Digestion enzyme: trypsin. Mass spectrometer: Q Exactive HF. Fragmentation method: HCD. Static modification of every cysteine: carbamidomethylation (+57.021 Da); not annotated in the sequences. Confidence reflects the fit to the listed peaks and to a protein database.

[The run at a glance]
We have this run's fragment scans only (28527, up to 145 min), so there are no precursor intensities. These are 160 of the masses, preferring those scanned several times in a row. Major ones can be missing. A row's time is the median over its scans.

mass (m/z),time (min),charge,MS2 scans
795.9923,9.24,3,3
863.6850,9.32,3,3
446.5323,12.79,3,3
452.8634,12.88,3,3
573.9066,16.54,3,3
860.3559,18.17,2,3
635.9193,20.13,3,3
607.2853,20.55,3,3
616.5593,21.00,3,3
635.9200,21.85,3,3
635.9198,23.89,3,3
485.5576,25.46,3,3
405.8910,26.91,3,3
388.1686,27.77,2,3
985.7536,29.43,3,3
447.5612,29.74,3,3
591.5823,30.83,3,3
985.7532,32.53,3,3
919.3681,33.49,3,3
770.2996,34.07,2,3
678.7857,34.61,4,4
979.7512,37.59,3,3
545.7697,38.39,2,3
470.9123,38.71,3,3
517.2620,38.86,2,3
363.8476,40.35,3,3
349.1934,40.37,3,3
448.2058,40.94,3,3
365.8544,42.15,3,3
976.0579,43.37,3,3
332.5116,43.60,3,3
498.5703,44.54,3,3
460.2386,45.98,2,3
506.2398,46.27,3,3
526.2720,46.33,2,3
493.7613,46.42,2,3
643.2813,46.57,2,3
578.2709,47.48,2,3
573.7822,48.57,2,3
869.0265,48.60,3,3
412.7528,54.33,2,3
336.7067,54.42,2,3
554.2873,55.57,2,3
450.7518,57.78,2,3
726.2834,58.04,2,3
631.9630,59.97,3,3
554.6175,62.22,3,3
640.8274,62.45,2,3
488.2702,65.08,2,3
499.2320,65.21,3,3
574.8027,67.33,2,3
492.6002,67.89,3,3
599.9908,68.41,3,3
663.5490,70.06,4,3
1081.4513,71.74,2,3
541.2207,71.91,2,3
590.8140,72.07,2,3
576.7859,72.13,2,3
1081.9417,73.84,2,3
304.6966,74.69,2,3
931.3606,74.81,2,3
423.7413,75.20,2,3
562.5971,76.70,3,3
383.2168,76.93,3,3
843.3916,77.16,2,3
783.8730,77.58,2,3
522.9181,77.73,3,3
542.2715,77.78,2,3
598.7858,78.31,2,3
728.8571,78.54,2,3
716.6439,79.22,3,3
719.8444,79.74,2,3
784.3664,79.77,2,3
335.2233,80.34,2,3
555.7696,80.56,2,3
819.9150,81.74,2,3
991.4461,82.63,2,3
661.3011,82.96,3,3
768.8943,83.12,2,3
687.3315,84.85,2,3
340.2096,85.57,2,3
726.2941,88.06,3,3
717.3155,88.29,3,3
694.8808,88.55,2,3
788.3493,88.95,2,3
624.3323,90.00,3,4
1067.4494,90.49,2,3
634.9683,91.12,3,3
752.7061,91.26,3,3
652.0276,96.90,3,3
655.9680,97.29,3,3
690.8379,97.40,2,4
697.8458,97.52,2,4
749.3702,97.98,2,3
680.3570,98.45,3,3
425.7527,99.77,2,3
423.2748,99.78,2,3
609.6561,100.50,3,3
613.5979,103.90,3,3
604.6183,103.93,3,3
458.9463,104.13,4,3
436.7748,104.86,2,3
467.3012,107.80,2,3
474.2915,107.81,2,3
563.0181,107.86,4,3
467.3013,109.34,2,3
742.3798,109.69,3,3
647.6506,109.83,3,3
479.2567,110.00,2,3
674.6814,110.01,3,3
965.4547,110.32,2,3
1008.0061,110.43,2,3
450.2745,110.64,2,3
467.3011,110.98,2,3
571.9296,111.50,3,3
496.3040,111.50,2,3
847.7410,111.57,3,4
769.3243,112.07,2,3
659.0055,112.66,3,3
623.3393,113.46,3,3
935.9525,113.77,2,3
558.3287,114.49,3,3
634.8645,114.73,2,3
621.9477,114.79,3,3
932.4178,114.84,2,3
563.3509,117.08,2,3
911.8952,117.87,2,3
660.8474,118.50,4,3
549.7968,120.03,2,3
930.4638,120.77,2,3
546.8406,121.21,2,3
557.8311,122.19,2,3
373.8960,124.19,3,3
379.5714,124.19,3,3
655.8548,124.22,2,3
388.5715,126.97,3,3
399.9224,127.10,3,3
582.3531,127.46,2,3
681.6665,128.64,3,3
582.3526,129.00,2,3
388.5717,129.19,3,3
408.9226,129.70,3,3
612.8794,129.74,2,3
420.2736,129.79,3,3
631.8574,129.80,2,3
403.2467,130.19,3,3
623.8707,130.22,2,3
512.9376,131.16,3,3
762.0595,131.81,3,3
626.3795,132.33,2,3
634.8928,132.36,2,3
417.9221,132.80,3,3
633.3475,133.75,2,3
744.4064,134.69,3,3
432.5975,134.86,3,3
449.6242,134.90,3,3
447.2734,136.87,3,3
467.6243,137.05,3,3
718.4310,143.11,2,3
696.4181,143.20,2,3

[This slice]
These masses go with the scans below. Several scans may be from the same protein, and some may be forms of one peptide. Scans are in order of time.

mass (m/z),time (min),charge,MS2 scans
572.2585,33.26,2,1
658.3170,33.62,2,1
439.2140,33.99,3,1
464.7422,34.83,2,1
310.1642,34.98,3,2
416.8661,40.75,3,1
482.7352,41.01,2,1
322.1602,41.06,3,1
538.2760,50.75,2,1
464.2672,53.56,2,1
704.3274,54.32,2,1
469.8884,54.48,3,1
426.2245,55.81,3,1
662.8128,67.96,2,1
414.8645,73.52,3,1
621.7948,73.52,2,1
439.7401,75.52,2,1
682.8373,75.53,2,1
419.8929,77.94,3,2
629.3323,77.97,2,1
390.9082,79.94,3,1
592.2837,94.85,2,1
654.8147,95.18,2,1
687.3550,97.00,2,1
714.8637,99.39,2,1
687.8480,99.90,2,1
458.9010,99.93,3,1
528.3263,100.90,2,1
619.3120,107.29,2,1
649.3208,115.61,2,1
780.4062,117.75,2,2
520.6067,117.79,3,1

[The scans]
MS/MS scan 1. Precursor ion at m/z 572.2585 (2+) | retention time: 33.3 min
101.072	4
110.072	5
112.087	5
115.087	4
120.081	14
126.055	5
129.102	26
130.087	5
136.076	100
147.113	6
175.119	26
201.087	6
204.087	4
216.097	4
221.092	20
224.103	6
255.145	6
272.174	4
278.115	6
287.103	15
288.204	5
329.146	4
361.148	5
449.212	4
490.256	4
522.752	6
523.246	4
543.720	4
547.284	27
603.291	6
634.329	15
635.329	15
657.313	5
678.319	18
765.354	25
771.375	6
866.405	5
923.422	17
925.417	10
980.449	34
Sequence: YGGTSMGSVER
Assignment confidence: confident
Ions assigned: 112.087 (Imm-R-NH3) | 136.076 (Imm-Y) | 175.119 (y1) | 216.097 (internal GGT) | 221.092 (b2) | 278.115 (b3) | 361.148 (b4-H2O) | 490.256 (y4) | 547.284 (y5) | 678.319 (y6) | 765.354 (y7) | 866.405 (y8) | 923.422 (y9) | 980.449 (y10)

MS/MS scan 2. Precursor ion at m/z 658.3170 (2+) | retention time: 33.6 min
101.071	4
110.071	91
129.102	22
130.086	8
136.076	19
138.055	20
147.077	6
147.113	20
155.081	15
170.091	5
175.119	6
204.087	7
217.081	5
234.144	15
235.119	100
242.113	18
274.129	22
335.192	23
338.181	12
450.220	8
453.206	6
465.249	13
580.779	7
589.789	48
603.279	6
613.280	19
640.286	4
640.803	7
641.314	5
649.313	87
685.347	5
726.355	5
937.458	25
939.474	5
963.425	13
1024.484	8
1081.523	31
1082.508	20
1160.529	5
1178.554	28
Sequence: HPGSPNLYDTSK
Assignment confidence: confident
Ions assigned: 110.071 (Imm-H) | 129.102 (y1-H2O) | 130.086 (y1-NH3) | 136.076 (Imm-Y) | 147.113 (y1) | 155.081 (internal PG) | 217.081 (internal DT) | 234.144 (y2) | 235.119 (b2) | 242.113 (internal PGS) | 274.129 (b3-H2O) | 335.192 (y3) | 450.220 (y4) | 453.206 (internal PGSPN) | 580.779 (y11-H2O 2+) | 589.789 (y11 2+) | 603.279 (internal PNLYD) | 613.280 (y5) | 649.313 (precursor-H2O 2+) | 685.347 (b7-H2O) | 726.355 (y6) | 937.458 (y8) | 963.425 (b9-H2O) | 1024.484 (y9) | 1081.523 (y10) | 1082.508 (b10) | 1178.554 (y11)

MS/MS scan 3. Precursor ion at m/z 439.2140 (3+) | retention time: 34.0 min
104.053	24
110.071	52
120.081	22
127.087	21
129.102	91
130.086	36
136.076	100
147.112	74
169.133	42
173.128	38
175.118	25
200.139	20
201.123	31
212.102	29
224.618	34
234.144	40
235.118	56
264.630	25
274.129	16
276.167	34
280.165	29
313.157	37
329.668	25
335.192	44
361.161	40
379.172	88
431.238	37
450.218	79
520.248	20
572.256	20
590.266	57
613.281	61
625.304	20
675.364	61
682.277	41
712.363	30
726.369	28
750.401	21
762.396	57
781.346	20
The same neutral mass as scan 2, in a different charge state and at about the same time. Recurring here: that scan's b2, y1, y2, y3, y4, y5 and y6.
Sequence: HPGSPNLYDTSK
Assignment confidence: confident
Ions assigned: 110.071 (Imm-H) | 129.102 (y1-H2O) | 130.086 (y1-NH3) | 136.076 (Imm-Y) | 147.112 (y1) | 212.102 (internal PN) | 234.144 (y2) | 235.118 (b2) | 274.129 (b3-H2O) | 335.192 (y3) | 361.161 (b4-H2O) | 379.172 (b4) | 450.218 (y4) | 572.256 (b6-H2O) | 590.266 (b6) | 613.281 (y5) | 726.369 (y6)

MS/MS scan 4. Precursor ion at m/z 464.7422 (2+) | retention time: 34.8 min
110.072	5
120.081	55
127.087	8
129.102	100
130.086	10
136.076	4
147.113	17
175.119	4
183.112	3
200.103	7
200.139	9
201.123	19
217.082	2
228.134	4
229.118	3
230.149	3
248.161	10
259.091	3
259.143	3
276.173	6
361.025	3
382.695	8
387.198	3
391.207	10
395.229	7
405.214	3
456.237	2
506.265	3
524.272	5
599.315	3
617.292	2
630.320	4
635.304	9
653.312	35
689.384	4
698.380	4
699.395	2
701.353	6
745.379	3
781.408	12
Sequence: FKEEFTK
Assignment confidence: confident
Ions assigned: 120.081 (Imm-F) | 129.102 (y1-H2O) | 130.086 (y1-NH3) | 147.113 (y1) | 230.149 (y2-H2O) | 248.161 (y2) | 259.091 (internal EE) | 259.143 (b2-NH3) | 276.173 (b2) | 382.695 (y6-NH3 2+) | 387.198 (b3-H2O) | 391.207 (y6 2+) | 395.229 (y3) | 405.214 (b3) | 506.265 (y4-H2O) | 524.272 (y4) | 635.304 (y5-H2O) | 653.312 (y5) | 781.408 (y6)

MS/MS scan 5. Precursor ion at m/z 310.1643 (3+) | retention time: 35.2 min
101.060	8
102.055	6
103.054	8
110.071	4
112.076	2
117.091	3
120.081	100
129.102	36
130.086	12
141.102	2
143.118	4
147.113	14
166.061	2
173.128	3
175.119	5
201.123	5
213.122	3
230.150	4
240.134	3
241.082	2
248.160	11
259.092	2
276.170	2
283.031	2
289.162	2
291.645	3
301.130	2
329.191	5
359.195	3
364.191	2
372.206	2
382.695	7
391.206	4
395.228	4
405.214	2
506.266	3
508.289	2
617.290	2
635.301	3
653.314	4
The same neutral mass as scan 4, in a different charge state and at about the same time. Shared peaks include scan 4's b2, b3, y1, y2, y3, y5 and y6 2+.
Sequence: FKEEFTK
Assignment confidence: confident
Ions assigned: 102.055 (Imm-E) | 120.081 (Imm-F) | 129.102 (y1-H2O) | 130.086 (y1-NH3) | 147.113 (y1) | 230.150 (y2-H2O) | 241.082 (internal EE-H2O) | 248.160 (y2) | 259.092 (internal EE) | 276.170 (b2) | 382.695 (y6-NH3 2+) | 391.206 (y6 2+) | 395.228 (y3) | 405.214 (b3) | 506.266 (y4-H2O) | 635.301 (y5-H2O) | 653.314 (y5)

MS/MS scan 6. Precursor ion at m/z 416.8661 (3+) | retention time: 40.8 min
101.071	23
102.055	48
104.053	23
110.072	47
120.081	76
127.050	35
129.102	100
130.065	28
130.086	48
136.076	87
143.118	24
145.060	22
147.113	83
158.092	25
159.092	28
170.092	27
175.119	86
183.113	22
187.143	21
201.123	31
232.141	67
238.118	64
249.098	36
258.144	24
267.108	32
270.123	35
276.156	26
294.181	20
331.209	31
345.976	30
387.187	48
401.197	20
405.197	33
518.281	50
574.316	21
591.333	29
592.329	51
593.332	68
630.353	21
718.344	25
Sequence: EPQFRDAEEK
Assignment confidence: probable
Ions assigned: 101.071 (Imm-Q) | 102.055 (a1) | 120.081 (Imm-F) | 129.102 (y1-H2O) | 130.086 (y1-NH3) | 147.113 (y1) | 258.144 (y2-H2O) | 276.156 (y2) | 387.187 (b6 2+) | 405.197 (y3)

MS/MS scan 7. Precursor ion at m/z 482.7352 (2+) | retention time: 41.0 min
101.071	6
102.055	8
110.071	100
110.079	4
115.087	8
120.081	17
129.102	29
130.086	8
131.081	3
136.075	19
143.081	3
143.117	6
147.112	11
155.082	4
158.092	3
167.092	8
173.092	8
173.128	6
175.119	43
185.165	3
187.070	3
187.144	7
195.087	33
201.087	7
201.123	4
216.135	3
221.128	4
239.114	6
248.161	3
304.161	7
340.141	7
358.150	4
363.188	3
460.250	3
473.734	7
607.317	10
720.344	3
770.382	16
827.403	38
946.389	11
Sequence: HGYFVADR
Assignment confidence: confident
Ions assigned: 110.071 (Imm-H) | 120.081 (Imm-F) | 136.075 (Imm-Y) | 158.092 (y1-NH3) | 167.092 (a2) | 175.119 (y1) | 187.070 (internal AD) | 195.087 (b2) | 304.161 (y5 2+) | 340.141 (b3-H2O) | 358.150 (b3) | 460.250 (y4) | 473.734 (precursor-H2O 2+) | 607.317 (y5) | 770.382 (y6) | 827.403 (y7)

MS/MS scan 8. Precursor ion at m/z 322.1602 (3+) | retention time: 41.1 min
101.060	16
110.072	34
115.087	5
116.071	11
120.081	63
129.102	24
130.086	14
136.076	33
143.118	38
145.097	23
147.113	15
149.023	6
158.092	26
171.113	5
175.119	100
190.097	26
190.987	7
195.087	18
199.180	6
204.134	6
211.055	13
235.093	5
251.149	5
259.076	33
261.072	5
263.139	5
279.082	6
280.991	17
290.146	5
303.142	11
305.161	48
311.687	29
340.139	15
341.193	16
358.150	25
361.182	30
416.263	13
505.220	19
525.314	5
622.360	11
Same neutral mass as scan 7, in a different charge state and at about the same time. Recurring here: that scan's b2, b3 and y1.
Sequence: HGYFVADR
Assignment confidence: confident
Ions assigned: 110.072 (Imm-H) | 120.081 (Imm-F) | 136.076 (Imm-Y) | 143.118 (internal VA-CO) | 158.092 (y1-NH3) | 171.113 (internal VA) | 175.119 (y1) | 195.087 (b2) | 290.146 (y2) | 340.139 (b3-H2O) | 358.150 (b3) | 361.182 (y3) | 505.220 (b4)

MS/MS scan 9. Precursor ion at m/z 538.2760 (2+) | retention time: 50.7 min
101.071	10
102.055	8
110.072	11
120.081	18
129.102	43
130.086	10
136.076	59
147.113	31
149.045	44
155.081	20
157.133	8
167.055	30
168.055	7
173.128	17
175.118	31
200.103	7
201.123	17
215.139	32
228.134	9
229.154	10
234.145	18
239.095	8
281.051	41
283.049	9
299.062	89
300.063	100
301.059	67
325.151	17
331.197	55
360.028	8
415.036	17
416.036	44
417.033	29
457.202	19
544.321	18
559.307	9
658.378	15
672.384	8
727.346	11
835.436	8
Sequence: QASMVLDPSK
Assignment confidence: confident
Ions assigned: 101.071 (a1) | 129.102 (y1-H2O) | 130.086 (y1-NH3) | 147.113 (y1) | 200.103 (b2) | 234.145 (y2) | 331.197 (y3) | 559.307 (y5) | 658.378 (y6) | 727.346 (b7-H2O)

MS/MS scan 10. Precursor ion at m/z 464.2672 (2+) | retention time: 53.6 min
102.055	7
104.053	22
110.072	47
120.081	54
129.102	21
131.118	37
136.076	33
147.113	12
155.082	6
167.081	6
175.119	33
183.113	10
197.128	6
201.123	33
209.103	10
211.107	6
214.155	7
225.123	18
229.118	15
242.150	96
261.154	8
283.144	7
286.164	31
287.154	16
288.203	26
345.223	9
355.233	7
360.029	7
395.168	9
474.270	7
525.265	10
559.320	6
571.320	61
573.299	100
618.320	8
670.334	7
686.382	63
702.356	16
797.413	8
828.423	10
Sequence: LQLPATER
Assignment confidence: probable
Ions assigned: 102.055 (Imm-E) | 175.119 (y1) | 214.155 (a2) | 225.123 (b2-NH3) | 242.150 (b2) | 287.154 (y5 2+) | 355.233 (b3) | 573.299 (y5) | 686.382 (y6) | 797.413 (y7-NH3)

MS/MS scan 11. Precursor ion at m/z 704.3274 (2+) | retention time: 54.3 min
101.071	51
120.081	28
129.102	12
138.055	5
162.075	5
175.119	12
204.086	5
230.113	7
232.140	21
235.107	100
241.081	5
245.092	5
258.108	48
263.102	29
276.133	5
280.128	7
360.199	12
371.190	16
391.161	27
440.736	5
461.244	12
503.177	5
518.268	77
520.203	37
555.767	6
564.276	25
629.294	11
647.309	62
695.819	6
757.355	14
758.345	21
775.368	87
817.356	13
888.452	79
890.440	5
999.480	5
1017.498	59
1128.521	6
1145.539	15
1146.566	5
Sequence: DFQELQEGTQGR
Assignment confidence: confident
Ions assigned: 101.071 (Imm-Q) | 120.081 (Imm-F) | 175.119 (y1) | 230.113 (internal TQ) | 232.140 (y2) | 235.107 (a2) | 245.092 (b2-H2O) | 258.108 (internal QE) | 263.102 (b2) | 276.133 (internal FQ) | 360.199 (y3) | 371.190 (internal QEL) | 391.161 (b3) | 461.244 (y4) | 503.177 (b4-NH3) | 518.268 (y5) | 520.203 (b4) | 564.276 (y10-H2O 2+) | 629.294 (y6-H2O) | 647.309 (y6) | 695.819 (precursor-NH3 2+) | 757.355 (y7-H2O) | 758.345 (y7-NH3) | 775.368 (y7) | 888.452 (y8) | 999.480 (y9-H2O) | 1017.498 (y9) | 1128.521 (y10-NH3)

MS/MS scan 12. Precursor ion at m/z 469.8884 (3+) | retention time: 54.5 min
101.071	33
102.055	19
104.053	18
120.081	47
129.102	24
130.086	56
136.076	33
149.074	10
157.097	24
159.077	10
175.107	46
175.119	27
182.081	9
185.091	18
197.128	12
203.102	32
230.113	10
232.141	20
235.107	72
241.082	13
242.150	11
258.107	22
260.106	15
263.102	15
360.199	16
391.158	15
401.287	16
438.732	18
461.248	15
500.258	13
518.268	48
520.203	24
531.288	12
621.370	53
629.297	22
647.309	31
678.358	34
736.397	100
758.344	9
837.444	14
The same neutral mass as scan 11, at another charge and at about the same time. The peaks in common include that scan's b3, b4, y1, y2, y3, y4, y5 and y6.
Sequence: DFQELQEGTQGR
Assignment confidence: confident
Ions assigned: 101.071 (Imm-Q) | 102.055 (Imm-E) | 120.081 (Imm-F) | 175.119 (y1) | 232.141 (y2) | 235.107 (a2) | 263.102 (b2) | 360.199 (y3) | 391.158 (b3) | 461.248 (y4) | 500.258 (y5-H2O) | 518.268 (y5) | 520.203 (b4) | 629.297 (y6-H2O) | 647.309 (y6) | 758.344 (y7-NH3)

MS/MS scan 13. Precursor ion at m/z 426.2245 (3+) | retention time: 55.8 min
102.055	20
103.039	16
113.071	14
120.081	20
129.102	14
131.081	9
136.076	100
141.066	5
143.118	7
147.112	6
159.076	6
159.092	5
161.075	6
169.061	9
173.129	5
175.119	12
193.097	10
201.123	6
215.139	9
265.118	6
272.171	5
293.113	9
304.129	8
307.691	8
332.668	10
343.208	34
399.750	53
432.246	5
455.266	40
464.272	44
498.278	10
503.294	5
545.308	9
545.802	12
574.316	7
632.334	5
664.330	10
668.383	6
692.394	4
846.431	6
Sequence: EGYELAVSRPR
Assignment confidence: confident
Ions assigned: 102.055 (a1) | 136.076 (Imm-Y) | 159.076 (a2) | 169.061 (b2-H2O) | 175.119 (y1) | 265.118 (internal YE-CO) | 272.171 (y2) | 293.113 (internal YE) | 307.691 (y5 2+) | 343.208 (y6 2+) | 399.750 (y7 2+) | 455.266 (y8-H2O 2+) | 464.272 (y8 2+) | 498.278 (y4-NH3) | 545.802 (y9 2+) | 574.316 (y10 2+) | 668.383 (y6-NH3)

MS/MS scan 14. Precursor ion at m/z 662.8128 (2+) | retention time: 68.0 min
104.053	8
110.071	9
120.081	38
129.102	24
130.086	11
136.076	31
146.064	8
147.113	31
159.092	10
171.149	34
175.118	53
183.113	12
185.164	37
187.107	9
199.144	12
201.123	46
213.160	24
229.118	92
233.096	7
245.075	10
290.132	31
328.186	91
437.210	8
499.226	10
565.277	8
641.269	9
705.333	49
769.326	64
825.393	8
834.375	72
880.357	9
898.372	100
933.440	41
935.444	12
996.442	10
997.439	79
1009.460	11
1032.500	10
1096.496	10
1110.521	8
Sequence: LDVVEGM[Oxidation]QFDR
Assignment confidence: confident
Ions assigned: 104.053 (Imm-M) | 120.081 (Imm-F) | 171.149 (internal VV-CO) | 175.118 (y1) | 199.144 (internal VV) | 201.123 (a2) | 229.118 (b2) | 328.186 (b3) | 437.210 (y3) | 499.226 (y8 2+) | 565.277 (y4) | 705.333 (y6-CH4SO) | 769.326 (y6) | 834.375 (y7-CH4SO) | 880.357 (y7-H2O) | 898.372 (y7) | 933.440 (y8-CH4SO) | 997.439 (y8) | 1096.496 (y9)

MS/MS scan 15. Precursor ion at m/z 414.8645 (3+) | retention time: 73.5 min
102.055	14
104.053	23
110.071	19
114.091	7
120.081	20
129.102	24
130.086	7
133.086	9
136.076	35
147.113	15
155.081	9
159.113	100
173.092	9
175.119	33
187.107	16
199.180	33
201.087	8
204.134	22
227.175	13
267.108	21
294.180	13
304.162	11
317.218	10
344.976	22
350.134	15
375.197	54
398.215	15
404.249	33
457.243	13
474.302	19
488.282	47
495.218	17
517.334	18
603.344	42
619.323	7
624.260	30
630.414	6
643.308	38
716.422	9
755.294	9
Sequence: HELDEMLAER
Assignment confidence: confident
Ions assigned: 102.055 (Imm-E) | 104.053 (Imm-M) | 110.071 (Imm-H) | 175.119 (y1) | 267.108 (b2) | 304.162 (y2) | 375.197 (y3) | 488.282 (y4) | 495.218 (b4) | 619.323 (y5) | 624.260 (b5) | 755.294 (b6)

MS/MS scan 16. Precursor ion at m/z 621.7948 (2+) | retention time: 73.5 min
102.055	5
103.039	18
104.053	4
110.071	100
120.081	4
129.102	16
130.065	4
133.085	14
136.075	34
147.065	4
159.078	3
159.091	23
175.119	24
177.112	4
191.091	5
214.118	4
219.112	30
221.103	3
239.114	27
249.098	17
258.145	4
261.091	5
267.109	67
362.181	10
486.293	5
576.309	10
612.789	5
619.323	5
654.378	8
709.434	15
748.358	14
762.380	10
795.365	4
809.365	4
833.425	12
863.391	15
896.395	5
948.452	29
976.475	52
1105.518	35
Same neutral mass as scan 15, at another charge and at about the same time. The peaks in common include scan 15's b2, y1 and y5.
Sequence: HELDEMLAER
Assignment confidence: confident
Ions assigned: 102.055 (Imm-E) | 104.053 (Imm-M) | 110.071 (Imm-H) | 175.119 (y1) | 239.114 (a2) | 249.098 (b2-H2O) | 261.091 (internal EM) | 267.109 (b2) | 362.181 (b3-H2O) | 612.789 (precursor-H2O 2+) | 619.323 (y5) | 748.358 (y6) | 863.391 (y7) | 976.475 (y8) | 1105.518 (y9)

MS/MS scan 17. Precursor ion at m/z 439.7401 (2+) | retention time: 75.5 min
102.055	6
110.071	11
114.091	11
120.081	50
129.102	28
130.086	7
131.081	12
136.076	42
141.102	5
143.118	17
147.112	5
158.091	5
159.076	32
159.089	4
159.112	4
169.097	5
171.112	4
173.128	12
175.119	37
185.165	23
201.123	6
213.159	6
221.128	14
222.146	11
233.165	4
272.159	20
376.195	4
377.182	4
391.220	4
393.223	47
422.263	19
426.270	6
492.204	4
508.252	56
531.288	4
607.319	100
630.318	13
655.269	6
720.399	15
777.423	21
Sequence: TGIVDFAR
Assignment confidence: confident
Ions assigned: 120.081 (Imm-F) | 131.081 (a2) | 143.118 (internal GI-CO) | 158.091 (y1-NH3) | 159.076 (b2) | 171.112 (internal GI) | 175.119 (y1) | 185.165 (internal IV-CO) | 213.159 (internal IV) | 272.159 (b3) | 376.195 (y3-NH3) | 393.223 (y3) | 508.252 (y4) | 607.319 (y5) | 720.399 (y6) | 777.423 (y7)

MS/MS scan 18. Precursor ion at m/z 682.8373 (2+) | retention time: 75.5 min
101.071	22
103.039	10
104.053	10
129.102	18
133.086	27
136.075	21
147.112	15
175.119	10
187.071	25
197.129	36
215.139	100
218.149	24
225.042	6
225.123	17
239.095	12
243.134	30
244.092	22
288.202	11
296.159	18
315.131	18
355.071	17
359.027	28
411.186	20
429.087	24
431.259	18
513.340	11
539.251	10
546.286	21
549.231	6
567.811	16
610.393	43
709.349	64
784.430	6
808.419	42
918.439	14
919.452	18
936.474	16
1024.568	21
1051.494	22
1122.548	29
Sequence: ELADQVYDNVAK
Assignment confidence: confident
Ions assigned: 101.071 (Imm-Q) | 129.102 (y1-H2O) | 136.075 (Imm-Y) | 147.112 (y1) | 187.071 (internal AD) | 215.139 (a2) | 218.149 (y2) | 225.123 (b2-H2O) | 243.134 (b2) | 244.092 (internal DQ) | 296.159 (b3-H2O) | 315.131 (internal ADQ) | 411.186 (b4-H2O) | 431.259 (y4) | 546.286 (y5) | 709.349 (y6) | 808.419 (y7) | 919.452 (y8-NH3) | 936.474 (y8) | 1051.494 (y9) | 1122.548 (y10)

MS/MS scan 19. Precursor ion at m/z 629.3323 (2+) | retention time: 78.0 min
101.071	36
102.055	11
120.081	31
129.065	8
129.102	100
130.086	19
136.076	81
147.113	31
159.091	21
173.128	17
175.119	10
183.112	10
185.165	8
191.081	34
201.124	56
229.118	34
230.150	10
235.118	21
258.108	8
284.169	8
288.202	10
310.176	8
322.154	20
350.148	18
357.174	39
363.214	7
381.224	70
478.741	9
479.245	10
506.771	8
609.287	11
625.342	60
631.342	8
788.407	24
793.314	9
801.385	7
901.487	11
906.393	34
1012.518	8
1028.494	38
Sequence: VEQLYPFPHK
Assignment confidence: confident
Ions assigned: 101.071 (Imm-Q) | 102.055 (Imm-E) | 120.081 (Imm-F) | 129.102 (y1-H2O) | 130.086 (y1-NH3) | 136.076 (Imm-Y) | 147.113 (y1) | 201.124 (a2) | 229.118 (b2) | 235.118 (internal PH) | 258.108 (internal EQ) | 284.169 (y2) | 357.174 (b3) | 363.214 (y3-H2O) | 381.224 (y3) | 506.771 (y8-NH3 2+) | 625.342 (y5) | 788.407 (y6) | 901.487 (y7) | 1012.518 (y8-NH3)

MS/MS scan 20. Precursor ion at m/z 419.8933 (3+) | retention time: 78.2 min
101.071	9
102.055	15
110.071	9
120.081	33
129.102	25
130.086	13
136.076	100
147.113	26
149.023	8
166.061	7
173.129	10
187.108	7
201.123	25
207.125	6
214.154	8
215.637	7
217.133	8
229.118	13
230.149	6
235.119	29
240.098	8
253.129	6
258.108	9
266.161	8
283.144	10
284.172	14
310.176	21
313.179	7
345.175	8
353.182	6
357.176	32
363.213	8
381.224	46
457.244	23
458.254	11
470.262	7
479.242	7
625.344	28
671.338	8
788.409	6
The same neutral mass as scan 19, in a different charge state and at about the same time. The peaks in common include scan 19's b2, b3, y1, y2, y3, y5 and y6.
Sequence: VEQLYPFPHK
Assignment confidence: confident
Ions assigned: 101.071 (Imm-Q) | 102.055 (Imm-E) | 110.071 (Imm-H) | 120.081 (Imm-F) | 129.102 (y1-H2O) | 130.086 (y1-NH3) | 136.076 (Imm-Y) | 147.113 (y1) | 201.123 (a2) | 207.125 (internal PH-CO) | 229.118 (b2) | 235.119 (internal PH) | 240.098 (internal EQ-H2O) | 258.108 (internal EQ) | 266.161 (y2-H2O) | 284.172 (y2) | 313.179 (y5 2+) | 357.176 (b3) | 363.213 (y3-H2O) | 381.224 (y3) | 470.262 (b4) | 479.242 (internal PFPH) | 625.344 (y5) | 788.409 (y6)

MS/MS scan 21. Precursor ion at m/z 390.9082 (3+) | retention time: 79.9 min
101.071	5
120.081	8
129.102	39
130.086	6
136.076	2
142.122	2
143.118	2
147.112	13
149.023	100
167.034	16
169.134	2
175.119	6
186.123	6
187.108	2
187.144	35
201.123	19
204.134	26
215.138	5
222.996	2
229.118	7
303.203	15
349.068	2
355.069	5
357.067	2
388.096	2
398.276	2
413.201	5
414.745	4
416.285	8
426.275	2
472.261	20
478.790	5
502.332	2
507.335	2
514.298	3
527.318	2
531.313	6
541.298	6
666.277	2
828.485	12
Sequence: TLKPSLDLVGK
Assignment confidence: confident
Ions assigned: 129.102 (y1-H2O) | 130.086 (y1-NH3) | 147.112 (y1) | 186.123 (y2-H2O) | 187.108 (y2-NH3) | 187.144 (a2) | 204.134 (y2) | 215.138 (b2) | 303.203 (y3) | 398.276 (y4-H2O) | 413.201 (internal PSLD) | 414.745 (y8 2+) | 416.285 (y4) | 478.790 (y9 2+) | 527.318 (b5) | 531.313 (y5) | 828.485 (y8)

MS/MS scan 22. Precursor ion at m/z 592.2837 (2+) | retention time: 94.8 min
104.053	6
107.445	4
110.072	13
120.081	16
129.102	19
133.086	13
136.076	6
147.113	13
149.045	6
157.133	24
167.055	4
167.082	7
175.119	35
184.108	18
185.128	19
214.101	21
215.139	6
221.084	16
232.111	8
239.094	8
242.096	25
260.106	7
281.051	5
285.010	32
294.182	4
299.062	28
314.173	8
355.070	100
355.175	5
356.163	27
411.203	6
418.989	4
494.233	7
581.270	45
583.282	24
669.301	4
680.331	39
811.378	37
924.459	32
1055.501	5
Sequence: QMLMVSGFDR
Assignment confidence: confident
Ions assigned: 104.053 (Imm-M) | 120.081 (Imm-F) | 175.119 (y1) | 232.111 (a2) | 242.096 (b2-H2O) | 260.106 (b2) | 355.175 (b3-H2O) | 356.163 (b3-NH3) | 494.233 (y4) | 581.270 (y5) | 583.282 (precursor-H2O 2+) | 680.331 (y6) | 811.378 (y7) | 924.459 (y8) | 1055.501 (y9)

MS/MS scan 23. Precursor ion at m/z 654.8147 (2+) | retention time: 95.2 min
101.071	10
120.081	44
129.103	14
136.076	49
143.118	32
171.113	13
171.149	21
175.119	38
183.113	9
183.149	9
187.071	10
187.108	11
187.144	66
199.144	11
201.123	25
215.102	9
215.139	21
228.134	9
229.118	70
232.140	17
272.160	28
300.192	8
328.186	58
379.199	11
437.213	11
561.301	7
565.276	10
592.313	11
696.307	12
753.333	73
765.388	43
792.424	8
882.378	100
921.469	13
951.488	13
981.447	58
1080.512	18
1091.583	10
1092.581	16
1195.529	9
Against scan 14, the neutral mass is about 16.00 Da lighter. Shared peaks include scan 14's b2, b3, y1, y3 and y4. Shifted by that mass: that scan's y6 to 753.333, y7 to 882.378, y8 to 981.447, y9 to 1080.512.
Sequence: LDVVEGMQFDR
Assignment confidence: confident
Ions assigned: 101.071 (Imm-Q) | 120.081 (Imm-F) | 171.149 (internal VV-CO) | 175.119 (y1) | 187.071 (internal EG) | 187.108 (internal DV-CO) | 199.144 (internal VV) | 201.123 (a2) | 215.102 (internal DV) | 229.118 (b2) | 300.192 (a3) | 328.186 (b3) | 437.213 (y3) | 565.276 (y4) | 696.307 (y5) | 753.333 (y6) | 882.378 (y7) | 981.447 (y8) | 1080.512 (y9) | 1195.529 (y10)

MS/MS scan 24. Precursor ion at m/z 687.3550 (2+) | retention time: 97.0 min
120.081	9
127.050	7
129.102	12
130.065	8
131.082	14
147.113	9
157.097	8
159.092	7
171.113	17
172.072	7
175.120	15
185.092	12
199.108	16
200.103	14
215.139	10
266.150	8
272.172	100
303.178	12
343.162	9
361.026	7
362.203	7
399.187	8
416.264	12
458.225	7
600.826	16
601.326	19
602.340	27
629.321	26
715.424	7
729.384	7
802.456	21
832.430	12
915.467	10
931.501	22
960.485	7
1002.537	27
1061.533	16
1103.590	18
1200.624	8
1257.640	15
Sequence: GNPTAESLWLGAR at M+2
Assignment confidence: confident
Ions assigned: 159.092 (Imm-W) | 172.072 (b2) | 175.120 (y1) | 303.178 (y3) | 399.187 (internal PTAE) | 416.264 (y4) | 600.826 (y11 2+) | 601.326 (y11 2+ isotope) | 602.340 (y5) | 715.424 (y6) | 802.456 (y7) | 931.501 (y8) | 1002.537 (y9) | 1103.590 (y10) | 1200.624 (y11)

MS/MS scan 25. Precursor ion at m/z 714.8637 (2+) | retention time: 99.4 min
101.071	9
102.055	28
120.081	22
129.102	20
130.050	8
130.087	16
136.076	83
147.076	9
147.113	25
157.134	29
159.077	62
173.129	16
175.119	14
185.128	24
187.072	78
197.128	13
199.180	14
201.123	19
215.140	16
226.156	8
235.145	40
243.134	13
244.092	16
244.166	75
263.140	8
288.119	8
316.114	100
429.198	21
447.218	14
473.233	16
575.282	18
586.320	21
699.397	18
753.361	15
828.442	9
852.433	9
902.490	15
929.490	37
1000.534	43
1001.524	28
Sequence: DAELATELLNDPK
Assignment confidence: confident
Ions assigned: 102.055 (Imm-E) | 129.102 (y1-H2O) | 130.087 (y1-NH3) | 147.113 (y1) | 157.134 (internal LA-CO) | 159.077 (a2) | 185.128 (internal LA) | 187.072 (b2) | 215.140 (internal EL-CO) | 226.156 (y2-H2O) | 243.134 (internal EL) | 244.166 (y2) | 288.119 (a3) | 316.114 (b3) | 429.198 (b4) | 473.233 (y4) | 586.320 (y5) | 699.397 (y6) | 828.442 (y7) | 929.490 (y8) | 1000.534 (y9)

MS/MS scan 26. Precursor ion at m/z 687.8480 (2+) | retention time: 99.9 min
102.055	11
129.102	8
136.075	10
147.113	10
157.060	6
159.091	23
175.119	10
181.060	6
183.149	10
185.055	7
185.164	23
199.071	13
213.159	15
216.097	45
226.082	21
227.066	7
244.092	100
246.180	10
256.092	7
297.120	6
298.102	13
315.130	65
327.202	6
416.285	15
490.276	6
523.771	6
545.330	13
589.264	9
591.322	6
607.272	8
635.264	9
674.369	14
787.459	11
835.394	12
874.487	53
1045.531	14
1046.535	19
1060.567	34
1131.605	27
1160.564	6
Sequence: NEAWSLEEGIVK
Assignment confidence: confident
Ions assigned: 102.055 (Imm-E) | 129.102 (y1-H2O) | 147.113 (y1) | 159.091 (Imm-W) | 216.097 (a2) | 226.082 (b2-H2O) | 227.066 (b2-NH3) | 244.092 (b2) | 246.180 (y2) | 297.120 (b3-H2O) | 298.102 (b3-NH3) | 315.130 (b3) | 416.285 (y4) | 545.330 (y5) | 674.369 (y6) | 787.459 (y7) | 874.487 (y8) | 1060.567 (y9) | 1131.605 (y10)
Further peaks fit a co-eluting peptide: VINPIEDTPAFR (2+, m/z 686.37): 175.119 (y1) | 213.159 (b2) | 327.202 (b3) | 490.276 (y4) | 591.322 (y5) | 835.394 (y7) | 1045.531 (y9)

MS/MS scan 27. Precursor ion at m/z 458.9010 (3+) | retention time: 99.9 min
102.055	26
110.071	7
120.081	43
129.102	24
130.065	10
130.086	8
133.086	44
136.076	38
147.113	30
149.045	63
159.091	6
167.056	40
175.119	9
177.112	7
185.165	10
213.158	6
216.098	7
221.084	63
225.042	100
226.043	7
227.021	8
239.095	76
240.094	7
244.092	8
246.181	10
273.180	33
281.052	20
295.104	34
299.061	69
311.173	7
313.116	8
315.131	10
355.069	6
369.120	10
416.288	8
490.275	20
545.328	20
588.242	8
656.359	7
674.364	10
The same neutral mass as scan 26, at another charge and at about the same time. The peaks in common include scan 26's b2, b3, y1, y2, y4, y5 and y6.
Sequence: NEAWSLEEGIVK
Assignment confidence: probable
Ions assigned: 102.055 (Imm-E) | 129.102 (y1-H2O) | 130.086 (y1-NH3) | 147.113 (y1) | 159.091 (Imm-W) | 216.098 (a2) | 244.092 (b2) | 246.181 (y2) | 315.131 (b3) | 416.288 (y4) | 545.328 (y5) | 588.242 (b5) | 656.359 (y6-H2O) | 674.364 (y6)

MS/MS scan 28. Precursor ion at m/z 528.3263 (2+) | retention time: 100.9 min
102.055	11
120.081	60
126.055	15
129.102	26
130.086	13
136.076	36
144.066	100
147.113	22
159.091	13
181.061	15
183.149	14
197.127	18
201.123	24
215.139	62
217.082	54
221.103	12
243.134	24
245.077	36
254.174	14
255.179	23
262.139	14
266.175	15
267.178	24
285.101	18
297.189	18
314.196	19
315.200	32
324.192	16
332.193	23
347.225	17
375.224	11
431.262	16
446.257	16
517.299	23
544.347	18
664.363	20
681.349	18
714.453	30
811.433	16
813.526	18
Sequence: ELVGLLVANK
Assignment confidence: confident
Ions assigned: 102.055 (a1) | 129.102 (y1-H2O) | 130.086 (y1-NH3) | 147.113 (y1) | 215.139 (a2) | 243.134 (b2) | 324.192 (b3-H2O) | 332.193 (y3) | 431.262 (y4) | 544.347 (y5) | 714.453 (y7) | 813.526 (y8)

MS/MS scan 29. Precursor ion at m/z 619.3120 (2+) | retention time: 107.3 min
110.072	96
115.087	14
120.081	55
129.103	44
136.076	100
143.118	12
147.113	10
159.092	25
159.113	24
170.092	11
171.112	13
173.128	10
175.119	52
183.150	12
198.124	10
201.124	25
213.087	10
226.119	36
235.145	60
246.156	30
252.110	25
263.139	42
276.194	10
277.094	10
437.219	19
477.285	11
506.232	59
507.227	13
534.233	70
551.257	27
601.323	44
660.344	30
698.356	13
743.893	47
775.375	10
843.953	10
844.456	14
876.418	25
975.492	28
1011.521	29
Sequence: VYVTDWLDAR
Assignment confidence: confident
Ions assigned: 136.076 (Imm-Y) | 159.092 (Imm-W) | 175.119 (y1) | 235.145 (a2) | 246.156 (y2) | 263.139 (b2) | 660.344 (y5) | 775.375 (y6) | 876.418 (y7) | 975.492 (y8)

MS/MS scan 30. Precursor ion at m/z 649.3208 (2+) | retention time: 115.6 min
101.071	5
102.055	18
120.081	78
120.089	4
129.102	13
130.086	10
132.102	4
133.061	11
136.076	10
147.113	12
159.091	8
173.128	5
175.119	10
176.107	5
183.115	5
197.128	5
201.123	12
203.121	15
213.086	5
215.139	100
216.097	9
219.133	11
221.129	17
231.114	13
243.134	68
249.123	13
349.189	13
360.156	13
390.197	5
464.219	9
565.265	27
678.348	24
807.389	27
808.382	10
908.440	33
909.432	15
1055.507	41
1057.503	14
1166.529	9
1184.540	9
Sequence: LEFTELTDAMK
Assignment confidence: confident
Ions assigned: 102.055 (Imm-E) | 120.081 (Imm-F) | 129.102 (y1-H2O) | 130.086 (y1-NH3) | 147.113 (y1) | 215.139 (a2) | 221.129 (internal FT-CO) | 231.114 (internal FT-H2O) | 243.134 (b2) | 249.123 (internal FT) | 349.189 (y3) | 390.197 (b3) | 464.219 (y4) | 565.265 (y5) | 678.348 (y6) | 807.389 (y7) | 908.440 (y8) | 1055.507 (y9) | 1166.529 (y10-H2O) | 1184.540 (y10)

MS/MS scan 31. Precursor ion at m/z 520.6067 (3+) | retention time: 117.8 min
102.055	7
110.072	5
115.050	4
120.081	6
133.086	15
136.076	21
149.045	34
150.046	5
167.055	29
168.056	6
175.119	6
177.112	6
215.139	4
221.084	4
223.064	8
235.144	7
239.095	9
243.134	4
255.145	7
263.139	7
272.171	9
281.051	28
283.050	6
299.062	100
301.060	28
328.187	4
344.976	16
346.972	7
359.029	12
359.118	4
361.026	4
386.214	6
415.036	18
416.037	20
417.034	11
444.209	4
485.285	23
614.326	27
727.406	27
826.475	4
Sequence: GGEDIVYVLEVNPR
Assignment confidence: confident
Ions assigned: 102.055 (Imm-E) | 115.050 (b2) | 136.076 (Imm-Y) | 175.119 (y1) | 255.145 (y2-NH3) | 272.171 (y2) | 328.187 (internal DIV) | 359.118 (b4) | 386.214 (y3) | 485.285 (y4) | 614.326 (y5) | 727.406 (y6) | 826.475 (y7)

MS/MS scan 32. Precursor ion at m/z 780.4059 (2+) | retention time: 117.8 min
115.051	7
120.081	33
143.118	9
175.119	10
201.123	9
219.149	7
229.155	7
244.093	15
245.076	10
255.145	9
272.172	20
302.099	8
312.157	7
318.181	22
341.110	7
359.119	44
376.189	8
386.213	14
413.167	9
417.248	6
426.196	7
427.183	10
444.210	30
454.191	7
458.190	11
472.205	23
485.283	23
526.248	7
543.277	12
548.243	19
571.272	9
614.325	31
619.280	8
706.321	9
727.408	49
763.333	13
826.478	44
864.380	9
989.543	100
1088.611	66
The same neutral mass as scan 31, in a different charge state and at about the same time. Recurring here: that scan's b4, y1, y2, y3, y4, y5, y6 and y7.
Sequence: GGEDIVYVLEVNPR
Assignment confidence: confident
Ions assigned: 115.051 (b2) | 175.119 (y1) | 244.093 (b3) | 245.076 (internal ED) | 255.145 (y2-NH3) | 272.172 (y2) | 302.099 (internal GED) | 341.110 (b4-H2O) | 359.119 (b4) | 386.213 (y3) | 444.210 (a5) | 454.191 (b5-H2O) | 472.205 (b5) | 485.283 (y4) | 543.277 (a6) | 571.272 (b6) | 614.325 (y5) | 727.408 (y6) | 826.478 (y7) | 989.543 (y8) | 1088.611 (y9)

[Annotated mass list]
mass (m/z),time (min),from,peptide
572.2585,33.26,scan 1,YGGTSMGSVER
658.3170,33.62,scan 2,HPGSPNLYDTSK
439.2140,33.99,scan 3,HPGSPNLYDTSK
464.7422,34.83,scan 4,FKEEFTK
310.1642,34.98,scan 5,FKEEFTK
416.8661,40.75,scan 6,EPQFRDAEEK
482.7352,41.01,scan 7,HGYFVADR
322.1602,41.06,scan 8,HGYFVADR
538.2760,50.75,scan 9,QASMVLDPSK
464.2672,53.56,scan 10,LQLPATER
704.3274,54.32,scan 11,DFQELQEGTQGR
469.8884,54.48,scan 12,DFQELQEGTQGR
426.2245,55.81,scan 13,EGYELAVSRPR
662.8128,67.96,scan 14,LDVVEGM[Oxidation]QFDR
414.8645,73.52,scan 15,HELDEMLAER
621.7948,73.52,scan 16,HELDEMLAER
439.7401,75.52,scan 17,TGIVDFAR
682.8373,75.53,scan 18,ELADQVYDNVAK
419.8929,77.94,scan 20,VEQLYPFPHK
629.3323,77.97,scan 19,VEQLYPFPHK
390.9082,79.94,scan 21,TLKPSLDLVGK
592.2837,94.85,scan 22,QMLMVSGFDR
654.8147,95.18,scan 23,LDVVEGMQFDR
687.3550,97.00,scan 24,GNPTAESLWLGAR at M+2
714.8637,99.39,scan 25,DAELATELLNDPK
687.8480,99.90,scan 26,NEAWSLEEGIVK
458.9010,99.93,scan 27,NEAWSLEEGIVK
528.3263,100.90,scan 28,ELVGLLVANK
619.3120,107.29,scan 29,VYVTDWLDAR
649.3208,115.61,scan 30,LEFTELTDAMK
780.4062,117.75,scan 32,GGEDIVYVLEVNPR
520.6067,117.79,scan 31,GGEDIVYVLEVNPR